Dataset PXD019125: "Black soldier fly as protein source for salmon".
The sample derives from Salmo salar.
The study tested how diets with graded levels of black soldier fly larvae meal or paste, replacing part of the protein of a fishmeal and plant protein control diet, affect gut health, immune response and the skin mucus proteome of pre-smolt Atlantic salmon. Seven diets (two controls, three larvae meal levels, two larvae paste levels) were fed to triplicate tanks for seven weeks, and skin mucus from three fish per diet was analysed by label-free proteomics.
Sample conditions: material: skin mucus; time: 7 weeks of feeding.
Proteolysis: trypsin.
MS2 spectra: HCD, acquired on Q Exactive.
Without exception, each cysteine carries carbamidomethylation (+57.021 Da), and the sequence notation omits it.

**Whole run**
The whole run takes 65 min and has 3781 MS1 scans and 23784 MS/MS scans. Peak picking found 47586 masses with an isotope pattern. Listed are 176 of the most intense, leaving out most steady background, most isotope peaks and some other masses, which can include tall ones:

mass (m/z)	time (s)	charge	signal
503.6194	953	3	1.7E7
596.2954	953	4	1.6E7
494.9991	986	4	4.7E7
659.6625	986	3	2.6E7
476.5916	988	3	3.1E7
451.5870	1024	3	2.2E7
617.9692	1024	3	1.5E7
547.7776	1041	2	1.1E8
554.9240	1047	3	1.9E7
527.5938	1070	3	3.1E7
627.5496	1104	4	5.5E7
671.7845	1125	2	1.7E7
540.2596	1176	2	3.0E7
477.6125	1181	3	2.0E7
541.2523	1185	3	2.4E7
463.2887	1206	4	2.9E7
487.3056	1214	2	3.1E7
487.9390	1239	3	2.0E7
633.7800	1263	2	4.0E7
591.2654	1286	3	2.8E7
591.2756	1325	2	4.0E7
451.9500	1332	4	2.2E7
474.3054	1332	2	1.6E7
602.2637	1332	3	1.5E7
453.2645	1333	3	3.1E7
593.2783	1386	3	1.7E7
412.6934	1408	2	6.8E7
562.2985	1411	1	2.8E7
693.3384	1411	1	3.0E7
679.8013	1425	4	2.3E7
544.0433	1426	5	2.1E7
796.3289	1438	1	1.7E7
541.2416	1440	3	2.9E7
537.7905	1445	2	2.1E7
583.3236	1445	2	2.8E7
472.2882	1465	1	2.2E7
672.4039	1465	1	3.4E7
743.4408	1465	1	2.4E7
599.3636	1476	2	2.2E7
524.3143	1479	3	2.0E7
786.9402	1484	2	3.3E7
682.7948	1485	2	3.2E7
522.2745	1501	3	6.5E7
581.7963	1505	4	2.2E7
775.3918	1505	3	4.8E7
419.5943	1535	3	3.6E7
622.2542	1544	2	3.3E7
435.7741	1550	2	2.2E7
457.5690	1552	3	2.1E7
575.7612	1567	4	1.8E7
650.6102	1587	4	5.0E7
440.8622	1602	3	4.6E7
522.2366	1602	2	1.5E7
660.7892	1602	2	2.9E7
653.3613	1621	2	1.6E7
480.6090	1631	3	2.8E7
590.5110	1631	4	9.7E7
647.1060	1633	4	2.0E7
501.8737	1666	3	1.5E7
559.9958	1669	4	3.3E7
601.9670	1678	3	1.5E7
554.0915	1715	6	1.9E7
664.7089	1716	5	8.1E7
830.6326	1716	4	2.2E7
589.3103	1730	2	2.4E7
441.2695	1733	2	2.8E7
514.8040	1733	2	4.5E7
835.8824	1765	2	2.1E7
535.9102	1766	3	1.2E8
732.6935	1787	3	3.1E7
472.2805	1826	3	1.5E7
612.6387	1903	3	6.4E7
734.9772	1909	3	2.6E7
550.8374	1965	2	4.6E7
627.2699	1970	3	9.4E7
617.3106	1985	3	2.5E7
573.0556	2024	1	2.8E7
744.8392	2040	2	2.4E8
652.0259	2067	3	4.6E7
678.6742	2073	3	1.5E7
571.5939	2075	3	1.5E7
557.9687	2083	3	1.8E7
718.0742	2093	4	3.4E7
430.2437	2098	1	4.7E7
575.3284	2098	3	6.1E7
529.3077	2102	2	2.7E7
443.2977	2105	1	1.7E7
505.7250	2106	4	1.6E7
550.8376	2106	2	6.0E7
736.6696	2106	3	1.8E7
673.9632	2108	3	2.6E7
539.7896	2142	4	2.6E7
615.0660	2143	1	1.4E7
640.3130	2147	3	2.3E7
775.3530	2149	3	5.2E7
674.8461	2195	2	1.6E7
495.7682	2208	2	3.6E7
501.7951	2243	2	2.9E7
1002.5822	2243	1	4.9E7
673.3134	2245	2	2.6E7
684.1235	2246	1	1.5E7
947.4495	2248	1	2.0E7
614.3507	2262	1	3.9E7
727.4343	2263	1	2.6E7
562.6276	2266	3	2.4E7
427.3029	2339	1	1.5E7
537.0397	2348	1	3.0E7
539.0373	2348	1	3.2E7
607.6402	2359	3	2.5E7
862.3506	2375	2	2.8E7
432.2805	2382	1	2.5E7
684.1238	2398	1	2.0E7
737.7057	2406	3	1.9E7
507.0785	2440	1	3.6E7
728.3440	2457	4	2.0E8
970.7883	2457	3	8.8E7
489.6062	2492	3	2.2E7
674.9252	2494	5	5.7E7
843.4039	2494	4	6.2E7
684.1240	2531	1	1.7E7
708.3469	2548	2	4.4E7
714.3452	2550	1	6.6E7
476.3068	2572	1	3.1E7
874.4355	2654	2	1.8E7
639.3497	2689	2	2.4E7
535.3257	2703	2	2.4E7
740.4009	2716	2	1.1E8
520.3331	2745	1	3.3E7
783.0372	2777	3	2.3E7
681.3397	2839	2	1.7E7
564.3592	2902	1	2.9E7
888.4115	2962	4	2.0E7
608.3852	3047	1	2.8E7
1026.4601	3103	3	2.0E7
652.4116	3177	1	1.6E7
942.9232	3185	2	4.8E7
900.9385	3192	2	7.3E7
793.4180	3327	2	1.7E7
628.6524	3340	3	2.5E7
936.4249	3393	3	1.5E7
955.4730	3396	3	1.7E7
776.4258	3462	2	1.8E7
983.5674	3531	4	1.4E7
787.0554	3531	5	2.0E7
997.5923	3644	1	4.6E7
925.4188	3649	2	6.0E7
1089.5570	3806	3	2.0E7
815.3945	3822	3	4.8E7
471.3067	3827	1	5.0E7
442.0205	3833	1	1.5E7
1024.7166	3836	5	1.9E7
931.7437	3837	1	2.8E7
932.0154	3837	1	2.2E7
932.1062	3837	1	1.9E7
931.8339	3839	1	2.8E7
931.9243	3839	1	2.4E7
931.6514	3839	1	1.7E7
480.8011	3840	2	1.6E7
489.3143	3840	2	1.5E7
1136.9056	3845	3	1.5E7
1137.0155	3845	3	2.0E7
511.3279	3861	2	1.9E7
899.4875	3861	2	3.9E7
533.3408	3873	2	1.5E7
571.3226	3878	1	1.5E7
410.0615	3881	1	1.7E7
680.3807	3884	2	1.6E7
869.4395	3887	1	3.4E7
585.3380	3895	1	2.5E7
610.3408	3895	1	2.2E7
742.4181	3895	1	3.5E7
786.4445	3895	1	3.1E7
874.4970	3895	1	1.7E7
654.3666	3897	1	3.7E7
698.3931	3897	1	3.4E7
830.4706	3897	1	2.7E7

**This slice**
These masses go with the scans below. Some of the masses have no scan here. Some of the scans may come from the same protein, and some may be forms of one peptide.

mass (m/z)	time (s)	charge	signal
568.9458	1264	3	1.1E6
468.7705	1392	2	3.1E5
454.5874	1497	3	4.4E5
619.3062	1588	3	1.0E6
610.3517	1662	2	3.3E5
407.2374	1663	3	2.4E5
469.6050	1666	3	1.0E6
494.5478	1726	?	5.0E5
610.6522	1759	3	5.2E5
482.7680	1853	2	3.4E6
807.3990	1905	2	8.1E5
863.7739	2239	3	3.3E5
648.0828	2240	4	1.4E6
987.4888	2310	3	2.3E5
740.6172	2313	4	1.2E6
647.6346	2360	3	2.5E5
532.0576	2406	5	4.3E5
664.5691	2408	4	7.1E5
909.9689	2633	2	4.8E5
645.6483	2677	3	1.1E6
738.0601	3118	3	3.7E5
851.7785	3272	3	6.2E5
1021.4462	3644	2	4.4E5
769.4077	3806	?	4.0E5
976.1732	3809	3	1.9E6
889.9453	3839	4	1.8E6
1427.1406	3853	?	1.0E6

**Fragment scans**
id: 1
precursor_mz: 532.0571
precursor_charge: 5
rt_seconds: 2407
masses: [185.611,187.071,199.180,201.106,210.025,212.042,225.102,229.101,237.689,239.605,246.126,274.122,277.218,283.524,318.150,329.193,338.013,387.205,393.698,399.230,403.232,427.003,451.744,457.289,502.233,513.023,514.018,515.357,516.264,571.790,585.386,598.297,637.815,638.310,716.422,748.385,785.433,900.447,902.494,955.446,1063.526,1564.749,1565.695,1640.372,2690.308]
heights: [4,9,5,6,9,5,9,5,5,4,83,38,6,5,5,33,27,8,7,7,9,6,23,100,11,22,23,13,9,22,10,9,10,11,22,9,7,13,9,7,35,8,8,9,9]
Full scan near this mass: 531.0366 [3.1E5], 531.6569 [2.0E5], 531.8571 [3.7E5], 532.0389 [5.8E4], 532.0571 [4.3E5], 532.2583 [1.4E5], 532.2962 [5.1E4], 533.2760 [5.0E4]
Explained peaks: {"187.071": "int(EG)", "246.126": "a2", "274.122": "b2", "387.205": "b3", "451.744": "y8^2+", "457.289": "y4", "502.233": "b4", "516.264": "y9^2+", "571.790": "y10-NH3^2+", "585.386": "y5", "637.815": "y11^2+", "716.422": "y6", "900.447": "b7", "902.494": "y8", "1063.526": "b8"}
First choice: CLIDIREYWMDQEGEMKPGRK with an M+2 precursor [99%]
Protein: Activated RNA polymerase II transcriptional coactivator p15 (TCP4, C0H7E8)

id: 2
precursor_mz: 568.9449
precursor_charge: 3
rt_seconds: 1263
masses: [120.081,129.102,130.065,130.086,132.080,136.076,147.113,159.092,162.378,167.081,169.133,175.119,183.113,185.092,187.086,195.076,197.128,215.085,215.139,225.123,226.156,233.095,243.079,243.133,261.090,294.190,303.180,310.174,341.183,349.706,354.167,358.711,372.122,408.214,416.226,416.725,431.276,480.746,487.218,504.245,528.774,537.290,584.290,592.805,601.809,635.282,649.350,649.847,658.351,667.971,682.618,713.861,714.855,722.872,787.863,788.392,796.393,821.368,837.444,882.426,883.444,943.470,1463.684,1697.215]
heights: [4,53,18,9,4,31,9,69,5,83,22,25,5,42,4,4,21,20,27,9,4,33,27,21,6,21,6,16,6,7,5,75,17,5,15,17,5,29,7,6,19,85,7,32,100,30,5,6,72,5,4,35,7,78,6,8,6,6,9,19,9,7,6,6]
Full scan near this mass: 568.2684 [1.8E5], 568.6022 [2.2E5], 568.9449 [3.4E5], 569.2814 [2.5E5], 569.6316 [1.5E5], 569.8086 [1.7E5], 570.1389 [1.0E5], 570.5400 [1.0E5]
Explained peaks: {"175.119": "y1", "215.139": "int(EL-CO)", "225.123": "int(EL-H2O)", "233.095": "a2", "243.079": "b2-H2O", "243.133": "int(EL)", "261.090": "b2", "294.190": "y4^2+", "303.180": "y2", "349.706": "y5-H2O^2+", "358.711": "y5^2+", "372.122": "b3-H2O", "416.226": "y6^2+", "431.276": "y3", "480.746": "y7^2+", "528.774": "y8-NH3^2+", "537.290": "y8^2+", "592.805": "y9-H2O^2+", "601.809": "y9^2+", "649.350": "y10-H2O^2+", "649.847": "y10-H2O^2+ isotope", "658.351": "y10^2+", "713.861": "y11-H2O^2+", "722.872": "y11^2+", "788.392": "y12^2+"}
First choice: EMELELEDERKQR [99%]
Protein: Myosin-9 (LOC100380669, A0A1S3S3W2)

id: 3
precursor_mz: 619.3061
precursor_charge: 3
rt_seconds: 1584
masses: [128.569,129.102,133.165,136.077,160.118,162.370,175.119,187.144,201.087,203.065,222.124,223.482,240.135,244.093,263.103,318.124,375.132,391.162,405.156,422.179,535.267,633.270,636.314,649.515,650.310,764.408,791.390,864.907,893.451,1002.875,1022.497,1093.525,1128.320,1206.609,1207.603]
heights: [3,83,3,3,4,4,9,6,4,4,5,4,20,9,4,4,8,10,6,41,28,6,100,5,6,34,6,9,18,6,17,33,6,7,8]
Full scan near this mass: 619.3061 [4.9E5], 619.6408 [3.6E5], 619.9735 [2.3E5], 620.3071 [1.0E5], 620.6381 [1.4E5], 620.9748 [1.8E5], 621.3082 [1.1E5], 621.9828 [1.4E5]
Explained peaks: {"175.119": "y1", "201.087": "int(AE)", "244.093": "int(DQ)", "263.103": "int(FD)", "318.124": "y2-NH3", "375.132": "int(DQM)", "391.162": "int(FDQ)", "405.156": "y3-NH3", "422.179": "y3", "535.267": "y4", "633.270": "b5-NH3", "636.314": "y5", "764.408": "y6", "893.451": "y7", "1022.497": "y8", "1093.525": "y9", "1206.609": "y10", "1207.603": "y10 isotope"}
First choice: KFDQMLAEEKTISCR [99%]
Protein: Myosin-9 (LOC100380669, A0A1S3S3W2)

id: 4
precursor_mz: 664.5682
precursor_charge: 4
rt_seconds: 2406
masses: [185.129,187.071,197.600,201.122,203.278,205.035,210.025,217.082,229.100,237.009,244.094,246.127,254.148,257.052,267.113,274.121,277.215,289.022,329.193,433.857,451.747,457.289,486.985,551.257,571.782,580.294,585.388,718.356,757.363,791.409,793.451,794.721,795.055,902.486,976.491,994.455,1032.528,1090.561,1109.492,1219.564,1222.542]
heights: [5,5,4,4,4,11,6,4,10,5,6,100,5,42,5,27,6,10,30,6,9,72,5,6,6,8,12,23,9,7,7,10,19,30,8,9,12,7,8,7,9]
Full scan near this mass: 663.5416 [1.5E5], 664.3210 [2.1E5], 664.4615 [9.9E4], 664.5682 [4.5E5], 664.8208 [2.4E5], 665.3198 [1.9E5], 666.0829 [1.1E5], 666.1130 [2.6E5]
Explained peaks: {"187.071": "int(EG)", "244.094": "int(DQ)", "246.127": "a2", "274.121": "b2", "451.747": "y8^2+", "457.289": "y4", "571.782": "y10-NH3^2+", "580.294": "y10^2+", "585.388": "y5", "718.356": "y17^3+", "902.486": "y8"}
First choice: CLIDIREYWMDQEGEMKPGRK with an M+1 precursor [90%]
Protein: Activated RNA polymerase II transcriptional coactivator p15 (TCP4, C0H7E8)

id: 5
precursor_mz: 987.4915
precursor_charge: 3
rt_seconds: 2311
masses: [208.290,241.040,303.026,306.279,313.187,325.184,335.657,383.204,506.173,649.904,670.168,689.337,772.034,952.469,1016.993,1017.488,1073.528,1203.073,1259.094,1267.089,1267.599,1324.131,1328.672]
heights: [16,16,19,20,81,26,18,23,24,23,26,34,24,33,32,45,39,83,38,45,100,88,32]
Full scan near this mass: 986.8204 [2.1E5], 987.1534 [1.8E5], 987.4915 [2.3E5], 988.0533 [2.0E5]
Explained peaks: {"313.187": "b3", "952.469": "y15^2+", "1016.993": "y16^2+", "1017.488": "y16^2+ isotope", "1073.528": "y17^2+", "1267.089": "y20^2+", "1267.599": "y20^2+ isotope"}
First choice: IAQLEEELEEEQCNTELVNDRLKR with an M+2 precursor [60%]
Protein: Myosin-9 (LOC100380669, A0A1S3S3W2), if the peptide is right

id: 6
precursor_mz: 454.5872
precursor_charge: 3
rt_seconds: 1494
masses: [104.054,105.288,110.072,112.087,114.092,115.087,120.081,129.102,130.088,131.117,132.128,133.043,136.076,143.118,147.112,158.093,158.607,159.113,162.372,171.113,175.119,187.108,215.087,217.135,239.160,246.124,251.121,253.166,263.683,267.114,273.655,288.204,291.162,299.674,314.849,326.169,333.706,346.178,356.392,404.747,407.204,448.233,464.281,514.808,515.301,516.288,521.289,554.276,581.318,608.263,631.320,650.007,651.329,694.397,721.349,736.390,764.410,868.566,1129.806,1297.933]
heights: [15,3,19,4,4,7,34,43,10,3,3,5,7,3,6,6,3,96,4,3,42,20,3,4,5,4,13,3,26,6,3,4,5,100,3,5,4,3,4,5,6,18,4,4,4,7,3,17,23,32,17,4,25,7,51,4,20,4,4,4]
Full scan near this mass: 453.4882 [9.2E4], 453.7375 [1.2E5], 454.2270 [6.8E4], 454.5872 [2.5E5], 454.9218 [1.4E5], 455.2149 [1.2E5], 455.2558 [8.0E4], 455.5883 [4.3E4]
Explained peaks: {"104.054": "immonium M", "112.087": "immonium R-NH3", "120.081": "immonium F", "158.093": "y1-NH3", "175.119": "y1", "253.166": "b2-NH3", "291.162": "b5-NH3^2+", "299.674": "b5^2+", "326.169": "y5^2+", "346.178": "int(PFT)", "404.747": "b7^2+", "407.204": "y3", "554.276": "y4", "581.318": "b5-NH3", "651.329": "y5", "694.397": "b6-NH3", "764.410": "y6"}
First choice: LRRGDLPFTMR [99%]
Protein: Myosin-9 (LOC100380669, A0A1S3S3W2)

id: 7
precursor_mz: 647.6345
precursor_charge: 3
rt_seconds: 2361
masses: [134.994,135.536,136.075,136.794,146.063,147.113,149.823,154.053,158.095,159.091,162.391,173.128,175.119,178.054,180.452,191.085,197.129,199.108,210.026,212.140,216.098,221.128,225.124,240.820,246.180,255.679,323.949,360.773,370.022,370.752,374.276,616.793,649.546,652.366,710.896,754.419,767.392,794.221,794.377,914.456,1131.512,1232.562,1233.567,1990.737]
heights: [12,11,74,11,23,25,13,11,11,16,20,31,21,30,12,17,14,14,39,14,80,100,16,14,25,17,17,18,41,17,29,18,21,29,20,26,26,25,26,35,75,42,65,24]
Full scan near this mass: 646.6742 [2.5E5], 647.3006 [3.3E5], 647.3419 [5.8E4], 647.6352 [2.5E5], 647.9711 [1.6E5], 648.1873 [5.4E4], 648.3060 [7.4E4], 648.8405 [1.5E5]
Explained peaks: {"136.075": "immonium Y", "147.113": "y1", "191.085": "a2", "246.180": "y2", "374.276": "y3", "652.366": "y5", "767.392": "y6", "914.456": "y7", "1131.512": "y9", "1232.562": "y10", "1233.567": "y10 isotope"}
First choice: MSQLTFTGCFDYDKVK with an M+1 precursor [98%]
Protein: Cadherin-like protein 26 (LOC106566742, A0A1S3LI01)

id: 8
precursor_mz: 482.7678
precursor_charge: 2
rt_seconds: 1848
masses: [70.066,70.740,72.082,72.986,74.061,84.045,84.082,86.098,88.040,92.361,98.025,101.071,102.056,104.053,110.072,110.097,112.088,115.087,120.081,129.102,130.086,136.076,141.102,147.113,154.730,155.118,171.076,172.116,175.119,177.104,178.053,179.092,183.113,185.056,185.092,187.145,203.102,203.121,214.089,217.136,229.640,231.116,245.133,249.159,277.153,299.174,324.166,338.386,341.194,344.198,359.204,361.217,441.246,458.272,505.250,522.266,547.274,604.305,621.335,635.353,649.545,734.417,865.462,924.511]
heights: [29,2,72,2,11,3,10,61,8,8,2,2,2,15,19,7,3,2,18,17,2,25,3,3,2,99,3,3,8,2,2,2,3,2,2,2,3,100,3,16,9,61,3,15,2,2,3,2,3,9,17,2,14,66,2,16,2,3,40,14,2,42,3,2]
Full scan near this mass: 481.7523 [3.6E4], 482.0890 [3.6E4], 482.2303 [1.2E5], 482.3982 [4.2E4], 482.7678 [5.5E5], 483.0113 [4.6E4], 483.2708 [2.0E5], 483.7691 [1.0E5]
Explained peaks: {"70.066": "immonium P", "72.082": "immonium V", "86.098": "immonium L/I", "104.053": "immonium M", "112.088": "immonium R-NH3", "136.076": "immonium Y", "185.092": "int(PS)", "203.121": "a2", "217.136": "int(ML-CO)", "229.640": "y4^2+", "231.116": "b2", "245.133": "int(ML)", "249.159": "int(LY-CO)", "277.153": "int(LY)", "341.194": "int(PSR)", "344.198": "b3", "359.204": "y6-NH3^2+", "361.217": "y3", "441.246": "y4-NH3", "458.272": "y4", "505.250": "int(MLYP)", "604.305": "b5", "621.335": "y5", "734.417": "y6", "865.462": "y7"}
First choice: VMLYPSRV [99%]
Protein: Large ribosomal subunit protein eL33 (RL35A, C0H7D2)

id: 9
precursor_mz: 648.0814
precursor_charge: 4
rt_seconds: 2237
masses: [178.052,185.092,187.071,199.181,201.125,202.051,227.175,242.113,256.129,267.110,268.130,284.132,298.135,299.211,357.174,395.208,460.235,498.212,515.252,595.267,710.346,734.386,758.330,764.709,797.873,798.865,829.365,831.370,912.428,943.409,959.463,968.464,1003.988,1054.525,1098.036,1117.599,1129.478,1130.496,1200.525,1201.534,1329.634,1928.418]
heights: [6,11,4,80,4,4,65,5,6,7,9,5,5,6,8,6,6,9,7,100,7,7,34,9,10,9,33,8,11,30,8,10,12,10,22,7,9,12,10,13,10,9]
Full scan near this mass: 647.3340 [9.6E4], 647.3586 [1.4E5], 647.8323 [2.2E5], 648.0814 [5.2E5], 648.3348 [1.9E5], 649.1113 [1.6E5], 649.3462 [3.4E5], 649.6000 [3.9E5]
Explained peaks: {"185.092": "int(PS)", "199.181": "a2", "227.175": "b2", "256.129": "int(APS)", "267.110": "int(HE)", "298.135": "y4^2+", "357.174": "int(APST)", "498.212": "y3", "595.267": "y4", "758.330": "y5", "764.709": "y19^3+", "797.873": "y12^2+", "829.365": "y6", "943.409": "y7", "959.463": "y15-H2O^2+", "968.464": "y15^2+", "1003.988": "y16^2+", "1054.525": "y17^2+", "1098.036": "y18^2+", "1129.478": "y8", "1200.525": "y9", "1201.534": "y9 isotope"}
First choice: ILAPSTALN(+0.98)IHEKAWNAYPYCR [80%]; or ILAPSTALNIHEKAWNAYPYCR with an M+1 precursor [5%]
A deamidated peptide is hard to tell from a heavier isotope of the unmodified one.
Protein: Phosphatidylinositol transfer protein alpha isoform (LOC106580789, A0A1S3NQK0)

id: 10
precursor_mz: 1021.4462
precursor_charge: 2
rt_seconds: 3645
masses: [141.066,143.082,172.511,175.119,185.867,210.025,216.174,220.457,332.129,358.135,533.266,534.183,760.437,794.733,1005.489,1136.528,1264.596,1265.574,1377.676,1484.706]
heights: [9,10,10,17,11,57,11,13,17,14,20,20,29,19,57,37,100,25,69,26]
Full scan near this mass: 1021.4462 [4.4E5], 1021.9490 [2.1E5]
Explained peaks: {"175.119": "y1", "332.129": "int(MEA)", "533.266": "y5", "534.183": "b5", "1005.489": "y9", "1136.528": "y10", "1264.596": "y11", "1377.676": "y12"}
First choice: SMEADMIQMTEELASAER [90%]
Protein: Myosin-9 (LOC100380669, A0A1S3S3W2)

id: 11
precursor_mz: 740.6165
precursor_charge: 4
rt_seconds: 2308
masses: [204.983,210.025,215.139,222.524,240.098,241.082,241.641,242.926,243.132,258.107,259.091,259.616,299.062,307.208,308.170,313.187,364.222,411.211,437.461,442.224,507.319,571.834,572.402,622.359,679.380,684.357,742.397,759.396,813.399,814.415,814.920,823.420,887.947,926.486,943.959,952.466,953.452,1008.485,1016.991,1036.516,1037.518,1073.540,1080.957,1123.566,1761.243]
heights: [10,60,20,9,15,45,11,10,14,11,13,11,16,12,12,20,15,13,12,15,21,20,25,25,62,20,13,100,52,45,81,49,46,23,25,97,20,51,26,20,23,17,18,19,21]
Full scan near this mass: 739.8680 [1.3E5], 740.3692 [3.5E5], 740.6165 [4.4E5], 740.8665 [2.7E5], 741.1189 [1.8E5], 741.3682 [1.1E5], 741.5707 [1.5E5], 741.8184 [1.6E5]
Explained peaks: {"215.139": "int(LE-CO)", "240.098": "int(EQ-H2O)", "241.082": "int(EE-H2O)", "243.132": "int(LE)", "258.107": "int(EQ)", "259.091": "int(EE)", "313.187": "b3", "507.319": "y8^2+", "571.834": "y9^2+", "572.402": "y4", "622.359": "y10^2+", "679.380": "y11^2+", "684.357": "b6", "759.396": "y12^2+", "813.399": "b7", "814.415": "y13-H2O^2+", "814.920": "y13-NH3^2+", "823.420": "y13^2+", "887.947": "y14^2+", "926.486": "b8", "943.959": "y15-NH3^2+", "952.466": "y15^2+", "1008.485": "y16-NH3^2+", "1016.991": "y16^2+", "1037.518": "b9-H2O", "1073.540": "y17^2+"}
First choice: IAQLEEELEEEQCNTELVNDRLKR with an M+1 precursor [99%]
Protein: Myosin-9 (LOC100380669, A0A1S3S3W2)

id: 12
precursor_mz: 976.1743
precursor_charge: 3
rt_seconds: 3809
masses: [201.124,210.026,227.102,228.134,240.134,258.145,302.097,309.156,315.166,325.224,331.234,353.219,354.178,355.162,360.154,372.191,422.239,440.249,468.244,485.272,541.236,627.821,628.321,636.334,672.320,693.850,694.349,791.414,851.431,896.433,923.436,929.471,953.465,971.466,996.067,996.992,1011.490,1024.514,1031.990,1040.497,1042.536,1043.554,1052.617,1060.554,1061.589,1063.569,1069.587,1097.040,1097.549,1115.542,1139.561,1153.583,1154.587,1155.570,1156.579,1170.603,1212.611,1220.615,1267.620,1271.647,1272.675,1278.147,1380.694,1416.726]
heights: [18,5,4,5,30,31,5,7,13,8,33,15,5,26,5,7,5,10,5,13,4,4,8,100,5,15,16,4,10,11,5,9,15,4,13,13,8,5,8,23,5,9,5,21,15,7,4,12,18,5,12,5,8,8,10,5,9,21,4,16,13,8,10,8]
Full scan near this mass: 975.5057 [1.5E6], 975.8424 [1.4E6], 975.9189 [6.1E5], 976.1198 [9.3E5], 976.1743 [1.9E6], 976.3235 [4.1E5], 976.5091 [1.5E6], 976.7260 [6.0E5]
Explained peaks: {"240.134": "b3-H2O", "258.145": "b3", "302.097": "int(DDA)", "315.166": "int(SLN)", "331.234": "y3", "353.219": "b4-H2O", "355.162": "int(PEQ)", "372.191": "int(KDQ)", "468.244": "b5-NH3", "485.272": "b5", "694.349": "b7-NH3", "1042.536": "y10-H2O", "1043.554": "y18^2+", "1060.554": "y10", "1097.549": "b19^2+", "1139.561": "b10", "1212.611": "b21^2+", "1220.615": "y21^2+", "1267.620": "b11", "1380.694": "b12", "1416.726": "y13"}
First choice: GISLNPEQWNQLKDQISEIDDAVKAI with an M+2 precursor [90%]
Protein: Activated RNA polymerase II transcriptional coactivator p15 (TCP4, C0H7E8)

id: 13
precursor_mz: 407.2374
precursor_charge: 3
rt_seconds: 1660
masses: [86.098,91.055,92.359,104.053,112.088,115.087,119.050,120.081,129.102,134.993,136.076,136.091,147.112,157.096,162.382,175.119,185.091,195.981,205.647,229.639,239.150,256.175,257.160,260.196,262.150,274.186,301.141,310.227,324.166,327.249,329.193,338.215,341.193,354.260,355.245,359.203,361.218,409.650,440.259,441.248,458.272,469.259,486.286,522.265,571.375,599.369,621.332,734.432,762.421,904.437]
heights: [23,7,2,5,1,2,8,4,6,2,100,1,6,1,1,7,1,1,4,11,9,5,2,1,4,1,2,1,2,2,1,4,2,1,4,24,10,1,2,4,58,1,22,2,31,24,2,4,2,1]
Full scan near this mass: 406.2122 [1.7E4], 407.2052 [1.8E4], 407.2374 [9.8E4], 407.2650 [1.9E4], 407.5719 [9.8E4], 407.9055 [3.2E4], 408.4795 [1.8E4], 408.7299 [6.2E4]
Compared with scan 8, this peptide measures about 255.17 Da heavier. Shared peaks include that scan's y3, y4, y4^2+ and y5. Shifted by that mass: scan 8's b2 to 486.286 (b4 here), b3 to 599.369 (b5 here).
Explained peaks: {"86.098": "immonium L/I", "104.053": "immonium M", "112.088": "immonium R-NH3", "120.081": "b2-NH3^2+", "136.076": "immonium Y", "157.096": "int(PS-CO)", "185.091": "int(PS)", "229.639": "y4^2+", "239.150": "b2-NH3", "256.175": "b2", "257.160": "y2-NH3", "274.186": "y2", "327.249": "a3", "338.215": "b3-NH3", "341.193": "int(PSR)", "355.245": "b3", "359.203": "y6-NH3^2+", "361.218": "y3", "440.259": "y4-H2O", "441.248": "y4-NH3", "458.272": "y4", "469.259": "b4-NH3", "486.286": "b4", "571.375": "a5", "599.369": "b5", "621.332": "y5", "734.432": "a6", "762.421": "b6"}
First choice: VRVMLYPSRV [99%]
Protein: Large ribosomal subunit protein eL33 (RL35A, C0H7D2)

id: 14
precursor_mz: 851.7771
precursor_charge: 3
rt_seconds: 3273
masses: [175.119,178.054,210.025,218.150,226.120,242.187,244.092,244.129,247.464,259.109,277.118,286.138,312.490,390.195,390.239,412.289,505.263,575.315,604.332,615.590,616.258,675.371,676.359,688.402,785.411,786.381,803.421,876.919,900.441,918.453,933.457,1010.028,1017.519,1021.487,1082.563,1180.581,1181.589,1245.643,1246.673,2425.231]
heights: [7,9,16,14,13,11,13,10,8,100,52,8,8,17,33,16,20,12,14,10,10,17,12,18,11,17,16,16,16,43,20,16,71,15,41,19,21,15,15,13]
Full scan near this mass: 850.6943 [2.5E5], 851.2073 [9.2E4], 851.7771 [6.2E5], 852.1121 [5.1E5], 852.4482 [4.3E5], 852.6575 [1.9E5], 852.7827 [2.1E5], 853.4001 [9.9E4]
Explained peaks: {"218.150": "y2", "242.187": "int(LK)", "244.092": "int(DQ)", "244.129": "y5-H2O^2+", "259.109": "b2-H2O", "277.118": "b2", "286.138": "int(AVD)", "390.195": "b3", "390.239": "y4", "412.289": "int(LKGI)", "505.263": "y5", "575.315": "b5", "604.332": "y6", "675.371": "y7", "688.402": "b6", "785.411": "y8-H2O", "803.421": "y8", "876.919": "y17^2+", "900.441": "y9-H2O", "918.453": "y9", "933.457": "y18^2+", "1017.519": "y10", "1082.563": "b20^2+", "1180.581": "y11", "1181.589": "y11 isotope", "1245.643": "b12"}
First choice: (+42.01)-SFLKGILGNSADKYVDQAVDTAAK [99%]
Protein: Uncharacterized protein (LOC106576710, A0A1S3N213)

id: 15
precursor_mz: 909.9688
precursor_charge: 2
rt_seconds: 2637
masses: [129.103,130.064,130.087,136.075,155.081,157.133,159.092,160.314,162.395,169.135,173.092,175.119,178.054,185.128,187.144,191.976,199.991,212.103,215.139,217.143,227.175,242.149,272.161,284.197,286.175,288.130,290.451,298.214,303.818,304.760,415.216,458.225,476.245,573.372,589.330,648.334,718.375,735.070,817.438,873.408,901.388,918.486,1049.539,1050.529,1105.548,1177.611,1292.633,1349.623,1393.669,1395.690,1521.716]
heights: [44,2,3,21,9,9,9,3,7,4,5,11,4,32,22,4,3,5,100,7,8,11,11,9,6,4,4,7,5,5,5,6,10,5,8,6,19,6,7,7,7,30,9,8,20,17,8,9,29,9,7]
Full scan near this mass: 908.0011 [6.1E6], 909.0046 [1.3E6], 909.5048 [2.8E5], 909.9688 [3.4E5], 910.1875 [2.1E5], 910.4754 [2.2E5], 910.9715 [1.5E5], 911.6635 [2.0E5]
Explained peaks: {"157.133": "a2", "175.119": "y1", "185.128": "b2", "286.175": "int(LTA)", "298.214": "b3", "415.216": "int(ELTA)", "458.225": "int(LQTD)", "476.245": "y4", "589.330": "y5", "718.375": "y6", "817.438": "y7", "918.486": "y8", "1049.539": "y9", "1177.611": "y10", "1292.633": "y11", "1393.669": "y12", "1521.716": "y13"}
First choice: ALLQTDQMTVELTAER [99%]
Protein: Myosin-9 (LOC100380669, A0A1S3S3W2)

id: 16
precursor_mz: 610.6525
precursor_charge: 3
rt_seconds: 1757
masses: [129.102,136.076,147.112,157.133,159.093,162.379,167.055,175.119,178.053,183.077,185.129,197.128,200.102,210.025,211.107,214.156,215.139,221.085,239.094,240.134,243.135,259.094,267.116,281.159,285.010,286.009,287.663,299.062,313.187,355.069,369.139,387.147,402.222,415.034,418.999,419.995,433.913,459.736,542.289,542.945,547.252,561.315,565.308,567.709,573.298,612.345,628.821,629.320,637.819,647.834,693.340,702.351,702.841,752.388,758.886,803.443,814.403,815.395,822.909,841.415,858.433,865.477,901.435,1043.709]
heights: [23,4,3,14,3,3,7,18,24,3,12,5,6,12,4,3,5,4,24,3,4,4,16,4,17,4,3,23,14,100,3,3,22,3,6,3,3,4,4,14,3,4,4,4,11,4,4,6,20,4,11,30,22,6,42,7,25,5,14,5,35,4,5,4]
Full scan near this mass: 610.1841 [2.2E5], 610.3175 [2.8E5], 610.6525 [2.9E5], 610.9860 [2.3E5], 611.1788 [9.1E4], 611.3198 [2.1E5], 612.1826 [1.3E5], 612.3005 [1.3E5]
Explained peaks: {"157.133": "a2", "175.119": "y1", "185.129": "b2", "200.102": "int(AQ)", "215.139": "int(LE-CO)", "243.135": "int(LE)", "259.094": "int(EE)", "281.159": "y4^2+", "313.187": "b3", "402.222": "y6^2+", "459.736": "y7^2+", "561.315": "y4", "573.298": "y9^2+", "628.821": "y10-H2O^2+", "629.320": "y10-H2O^2+ isotope", "637.819": "y10^2+", "693.340": "y11-H2O^2+", "758.886": "y12^2+", "803.443": "y6", "814.403": "y13-NH3^2+", "822.909": "y13^2+", "858.433": "y14^2+", "901.435": "y7-NH3"}
First choice: IAQLEEQVDIETRER with an M+1 precursor [99%]
Protein: Myosin-9 (LOC100380669, A0A1S3S3W2)

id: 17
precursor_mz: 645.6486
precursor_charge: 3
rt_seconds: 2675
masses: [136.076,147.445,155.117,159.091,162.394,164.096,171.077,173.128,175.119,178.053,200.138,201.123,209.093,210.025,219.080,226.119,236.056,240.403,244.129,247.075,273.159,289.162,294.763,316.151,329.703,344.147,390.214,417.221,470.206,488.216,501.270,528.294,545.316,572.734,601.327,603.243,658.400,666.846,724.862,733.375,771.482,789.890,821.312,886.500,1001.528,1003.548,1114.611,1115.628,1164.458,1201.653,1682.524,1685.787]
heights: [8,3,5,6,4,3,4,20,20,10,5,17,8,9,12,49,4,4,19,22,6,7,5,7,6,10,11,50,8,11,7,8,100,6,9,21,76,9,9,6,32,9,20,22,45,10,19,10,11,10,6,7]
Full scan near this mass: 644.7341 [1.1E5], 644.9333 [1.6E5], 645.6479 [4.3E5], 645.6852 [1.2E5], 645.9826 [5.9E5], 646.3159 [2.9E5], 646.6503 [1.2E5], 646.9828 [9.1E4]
Explained peaks: {"173.128": "int(SL-CO)", "175.119": "y1", "201.123": "int(SL)", "219.080": "int(MS)", "244.129": "int(DK)", "247.075": "int(MD)", "273.159": "y4^2+", "289.162": "y2", "316.151": "int(SLD)", "329.703": "y5^2+", "344.147": "int(LDD)", "417.221": "y3", "470.206": "b4-H2O", "488.216": "b4", "501.270": "y8^2+", "528.294": "y4-NH3", "545.316": "y4", "601.327": "y10^2+", "603.243": "b5", "658.400": "y5", "666.846": "y11^2+", "771.482": "y6", "789.890": "y13^2+", "821.312": "b7", "886.500": "y7", "1001.528": "y8", "1114.611": "y9", "1164.458": "b10", "1201.653": "y10"}
First choice: (+42.01)-ADKMDMSLDDIIKQNR [99%]
Protein: THO complex subunit 4 isoform X1 (LOC106601423, A0A1S3RBI7)

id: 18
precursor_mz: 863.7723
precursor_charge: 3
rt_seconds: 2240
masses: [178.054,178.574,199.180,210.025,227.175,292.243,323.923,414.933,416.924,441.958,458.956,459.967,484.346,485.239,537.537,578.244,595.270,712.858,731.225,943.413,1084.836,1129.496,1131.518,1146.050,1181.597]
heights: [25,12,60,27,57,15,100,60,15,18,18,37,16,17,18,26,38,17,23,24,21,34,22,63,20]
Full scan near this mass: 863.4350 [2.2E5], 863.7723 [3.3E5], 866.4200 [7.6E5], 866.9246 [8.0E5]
Explained peaks: {"199.180": "a2", "227.175": "b2", "578.244": "y4-NH3", "595.270": "y4", "943.413": "y7", "1129.496": "y8", "1146.050": "y19^2+"}
First choice: ILAPSTALNIHEKAWNAYPYCR with an M+1 precursor [60%]
Protein: Phosphatidylinositol transfer protein alpha isoform (LOC106580789, A0A1S3NQK0), if the peptide is right

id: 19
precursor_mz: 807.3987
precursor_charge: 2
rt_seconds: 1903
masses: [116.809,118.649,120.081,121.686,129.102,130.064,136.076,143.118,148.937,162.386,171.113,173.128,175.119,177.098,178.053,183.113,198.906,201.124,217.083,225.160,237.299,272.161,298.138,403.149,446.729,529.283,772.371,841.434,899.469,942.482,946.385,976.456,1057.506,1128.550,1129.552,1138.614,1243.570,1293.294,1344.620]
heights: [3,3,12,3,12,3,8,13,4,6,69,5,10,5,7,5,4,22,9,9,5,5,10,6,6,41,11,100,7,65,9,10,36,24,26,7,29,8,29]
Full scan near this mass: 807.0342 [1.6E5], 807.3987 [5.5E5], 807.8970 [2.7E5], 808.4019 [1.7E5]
Explained peaks: {"143.118": "a2", "171.113": "b2", "173.128": "int(VT-CO)", "175.119": "y1", "183.113": "int(VT-H2O)", "201.124": "int(VT)", "217.083": "int(TD)", "272.161": "int(AVT)", "403.149": "int(TDAD)", "529.283": "y4", "841.434": "y7", "942.482": "y8", "1057.506": "y9", "1128.550": "y10", "1129.552": "y10 isotope", "1243.570": "y11", "1344.620": "y12"}
First choice: VAVTDADTPNTPAWR [99%]
Protein: Cadherin-like protein 26 (LOC106566742, A0A1S3LI01)

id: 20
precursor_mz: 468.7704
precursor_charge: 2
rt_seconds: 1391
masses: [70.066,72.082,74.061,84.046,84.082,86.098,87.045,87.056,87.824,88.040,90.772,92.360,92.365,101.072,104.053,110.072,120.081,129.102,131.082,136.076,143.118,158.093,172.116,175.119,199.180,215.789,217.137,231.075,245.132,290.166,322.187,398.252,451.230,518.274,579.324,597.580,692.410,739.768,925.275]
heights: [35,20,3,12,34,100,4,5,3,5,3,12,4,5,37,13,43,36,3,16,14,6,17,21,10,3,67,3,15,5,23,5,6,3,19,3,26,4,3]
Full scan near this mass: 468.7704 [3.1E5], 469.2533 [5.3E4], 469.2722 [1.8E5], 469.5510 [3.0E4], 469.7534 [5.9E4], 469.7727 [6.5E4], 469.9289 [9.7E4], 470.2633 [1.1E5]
Explained peaks: {"84.046": "immonium E-H2O", "84.082": "immonium K-NH3", "86.098": "immonium L/I", "104.053": "immonium M", "120.081": "immonium F", "158.093": "y1-NH3", "175.119": "y1", "217.137": "a2", "245.132": "b2", "290.166": "y4^2+", "322.187": "y2", "451.230": "y3", "579.324": "y4", "692.410": "y5"}
First choice: MLIKEFR [75%]; or MIIKEFR [25%]
Mass alone cannot separate the I and L versions.
Protein: Phosphatidylinositol transfer protein alpha isoform (LOC106580789, A0A1S3NQK0)

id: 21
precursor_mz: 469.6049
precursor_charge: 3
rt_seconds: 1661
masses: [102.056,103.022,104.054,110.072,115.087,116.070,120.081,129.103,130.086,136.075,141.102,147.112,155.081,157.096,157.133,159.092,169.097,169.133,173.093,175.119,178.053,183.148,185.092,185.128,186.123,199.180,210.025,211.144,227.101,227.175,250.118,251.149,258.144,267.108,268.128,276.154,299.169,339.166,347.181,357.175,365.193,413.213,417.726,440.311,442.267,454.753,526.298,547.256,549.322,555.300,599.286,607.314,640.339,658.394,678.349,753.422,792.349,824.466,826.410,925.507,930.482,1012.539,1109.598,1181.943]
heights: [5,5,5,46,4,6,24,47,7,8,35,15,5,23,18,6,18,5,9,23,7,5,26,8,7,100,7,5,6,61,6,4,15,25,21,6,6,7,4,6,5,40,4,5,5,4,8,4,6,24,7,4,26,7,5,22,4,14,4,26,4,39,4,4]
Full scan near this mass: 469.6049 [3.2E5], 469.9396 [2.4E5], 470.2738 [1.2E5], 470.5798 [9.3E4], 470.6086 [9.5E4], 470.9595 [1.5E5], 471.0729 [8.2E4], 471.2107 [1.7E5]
Explained peaks: {"102.056": "immonium E", "110.072": "immonium H", "129.103": "y1-H2O", "130.086": "y1-NH3", "141.102": "int(AP-CO)", "147.112": "y1", "155.081": "int(TA-H2O)", "157.096": "int(PS-CO)", "157.133": "int(LA-CO)", "169.097": "int(AP)", "173.093": "int(TA)", "185.092": "int(PS)", "185.128": "int(LA)", "199.180": "a2", "227.175": "b2", "251.149": "int(IH)", "258.144": "y2-H2O", "267.108": "int(HE)", "276.154": "y2", "299.169": "int(ALN)", "357.175": "int(APST)", "365.193": "int(NIH)", "413.213": "y3", "526.298": "y4", "555.300": "y10^2+", "640.339": "y5", "753.422": "y6", "824.466": "y7", "925.507": "y8", "1012.539": "y9", "1109.598": "y10"}
First choice: ILAPSTALNIHEK [99%]
Protein: Phosphatidylinositol transfer protein alpha isoform (LOC106580789, A0A1S3NQK0)

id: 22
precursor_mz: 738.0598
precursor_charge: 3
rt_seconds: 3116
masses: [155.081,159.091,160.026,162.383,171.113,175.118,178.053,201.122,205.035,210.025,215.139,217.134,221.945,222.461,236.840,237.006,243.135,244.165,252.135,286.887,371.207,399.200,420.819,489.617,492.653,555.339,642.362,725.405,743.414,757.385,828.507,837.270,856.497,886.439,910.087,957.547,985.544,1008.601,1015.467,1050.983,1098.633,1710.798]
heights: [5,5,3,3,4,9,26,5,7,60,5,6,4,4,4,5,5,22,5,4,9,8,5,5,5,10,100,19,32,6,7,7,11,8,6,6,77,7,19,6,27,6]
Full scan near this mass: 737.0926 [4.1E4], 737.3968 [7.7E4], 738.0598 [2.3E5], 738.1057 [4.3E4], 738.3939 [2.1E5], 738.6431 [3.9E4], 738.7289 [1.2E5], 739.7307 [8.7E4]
Explained peaks: {"155.081": "int(PG)", "159.091": "immonium W", "201.122": "int(LS)", "215.139": "int(TI)", "243.135": "int(IE)", "244.165": "y2", "252.135": "int(PGP)", "399.200": "int(PGPF)", "555.339": "b4", "642.362": "b5", "725.405": "b6-H2O", "743.414": "b6", "757.385": "y7", "828.507": "a7", "856.497": "b7", "886.439": "y8", "957.547": "a8", "985.544": "b8", "1015.467": "y9", "1098.633": "b9"}
First choice: RWVLSTIELVEEDPGPFPK [99%]
Protein: Cadherin-like protein 26 (LOC106566742, A0A1S3LI01)

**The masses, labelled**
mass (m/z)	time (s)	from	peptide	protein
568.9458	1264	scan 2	EMELELEDERKQR	Myosin-9 (A0A1S3S3W2)
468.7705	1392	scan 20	MLIKEFR (I or L uncertain)	Phosphatidylinositol transfer protein alpha isoform (A0A1S3NQK0)
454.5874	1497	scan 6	LRRGDLPFTMR	Myosin-9 (A0A1S3S3W2)
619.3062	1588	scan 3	KFDQMLAEEKTISCR	Myosin-9 (A0A1S3S3W2)
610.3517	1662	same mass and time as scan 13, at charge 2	VRVMLYPSRV	RL35A
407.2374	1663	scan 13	VRVMLYPSRV	RL35A
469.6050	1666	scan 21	ILAPSTALNIHEK	Phosphatidylinositol transfer protein alpha isoform (A0A1S3NQK0)
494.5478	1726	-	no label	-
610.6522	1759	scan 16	IAQLEEQVDIETRER with an M+1 precursor	Myosin-9 (A0A1S3S3W2)
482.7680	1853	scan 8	VMLYPSRV	RL35A
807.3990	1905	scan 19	VAVTDADTPNTPAWR	Cadherin-like protein 26 (A0A1S3LI01)
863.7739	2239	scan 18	ILAPSTALNIHEKAWNAYPYCR with an M+1 precursor (uncertain)	Phosphatidylinositol transfer protein alpha isoform (A0A1S3NQK0), if the peptide is right
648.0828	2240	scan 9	ILAPSTALN(+0.98)IHEKAWNAYPYCR (uncertain)	Phosphatidylinositol transfer protein alpha isoform (A0A1S3NQK0)
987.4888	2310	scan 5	IAQLEEELEEEQCNTELVNDRLKR with an M+2 precursor (uncertain)	Myosin-9 (A0A1S3S3W2), if the peptide is right
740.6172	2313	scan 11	IAQLEEELEEEQCNTELVNDRLKR with an M+1 precursor	Myosin-9 (A0A1S3S3W2)
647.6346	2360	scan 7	MSQLTFTGCFDYDKVK with an M+1 precursor	Cadherin-like protein 26 (A0A1S3LI01)
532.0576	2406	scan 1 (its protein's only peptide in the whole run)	CLIDIREYWMDQEGEMKPGRK with an M+2 precursor	TCP4 (rests on one peptide)
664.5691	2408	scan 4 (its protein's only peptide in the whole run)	CLIDIREYWMDQEGEMKPGRK with an M+1 precursor	TCP4 (rests on one peptide)
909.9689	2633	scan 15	ALLQTDQMTVELTAER	Myosin-9 (A0A1S3S3W2)
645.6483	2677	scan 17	(+42.01)-ADKMDMSLDDIIKQNR	THO complex subunit 4 isoform X1 (A0A1S3RBI7)
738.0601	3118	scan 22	RWVLSTIELVEEDPGPFPK	Cadherin-like protein 26 (A0A1S3LI01)
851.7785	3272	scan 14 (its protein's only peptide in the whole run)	(+42.01)-SFLKGILGNSADKYVDQAVDTAAK	Uncharacterized protein (A0A1S3N213) (rests on one peptide)
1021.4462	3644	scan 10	SMEADMIQMTEELASAER	Myosin-9 (A0A1S3S3W2)
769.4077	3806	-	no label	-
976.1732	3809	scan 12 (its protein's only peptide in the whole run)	GISLNPEQWNQLKDQISEIDDAVKAI with an M+2 precursor	TCP4 (rests on one peptide)
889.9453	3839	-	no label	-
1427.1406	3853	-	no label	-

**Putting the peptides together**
- Scans 1, 4 and 12: 2 peptides of Activated RNA polymerase II transcriptional coactivator p15 (TCP4, C0H7E8). These scans cover residues 104-150 of its 150 residues.
- Scans 2, 3, 6, 10, 11, 15 and 16: 7 peptides of Myosin-9 (LOC100380669, A0A1S3S3W2). These scans cover residues 1449-1463, 1597-1609, 1681-1698, 1735-1774, 1820-1834 and 1925-1935 of its 1961 residues. Scan 5 may belong here too.
- Scans 7, 19 and 22: 3 peptides of Cadherin-like protein 26 (LOC106566742, A0A1S3LI01). These scans cover residues 43-61, 214-229 and 286-300 of its 853 residues.
- Scans 8 and 13: 2 peptides of Large ribosomal subunit protein eL33 (RL35A, C0H7D2). These scans cover residues 101-110 of its 110 residues.
- Scans 9, 20 and 21: 3 peptides of Phosphatidylinositol transfer protein alpha isoform (LOC106580789, A0A1S3NQK0). These scans cover residues 1-7 and 73-94 of its 270 residues. Scan 18 may belong here too.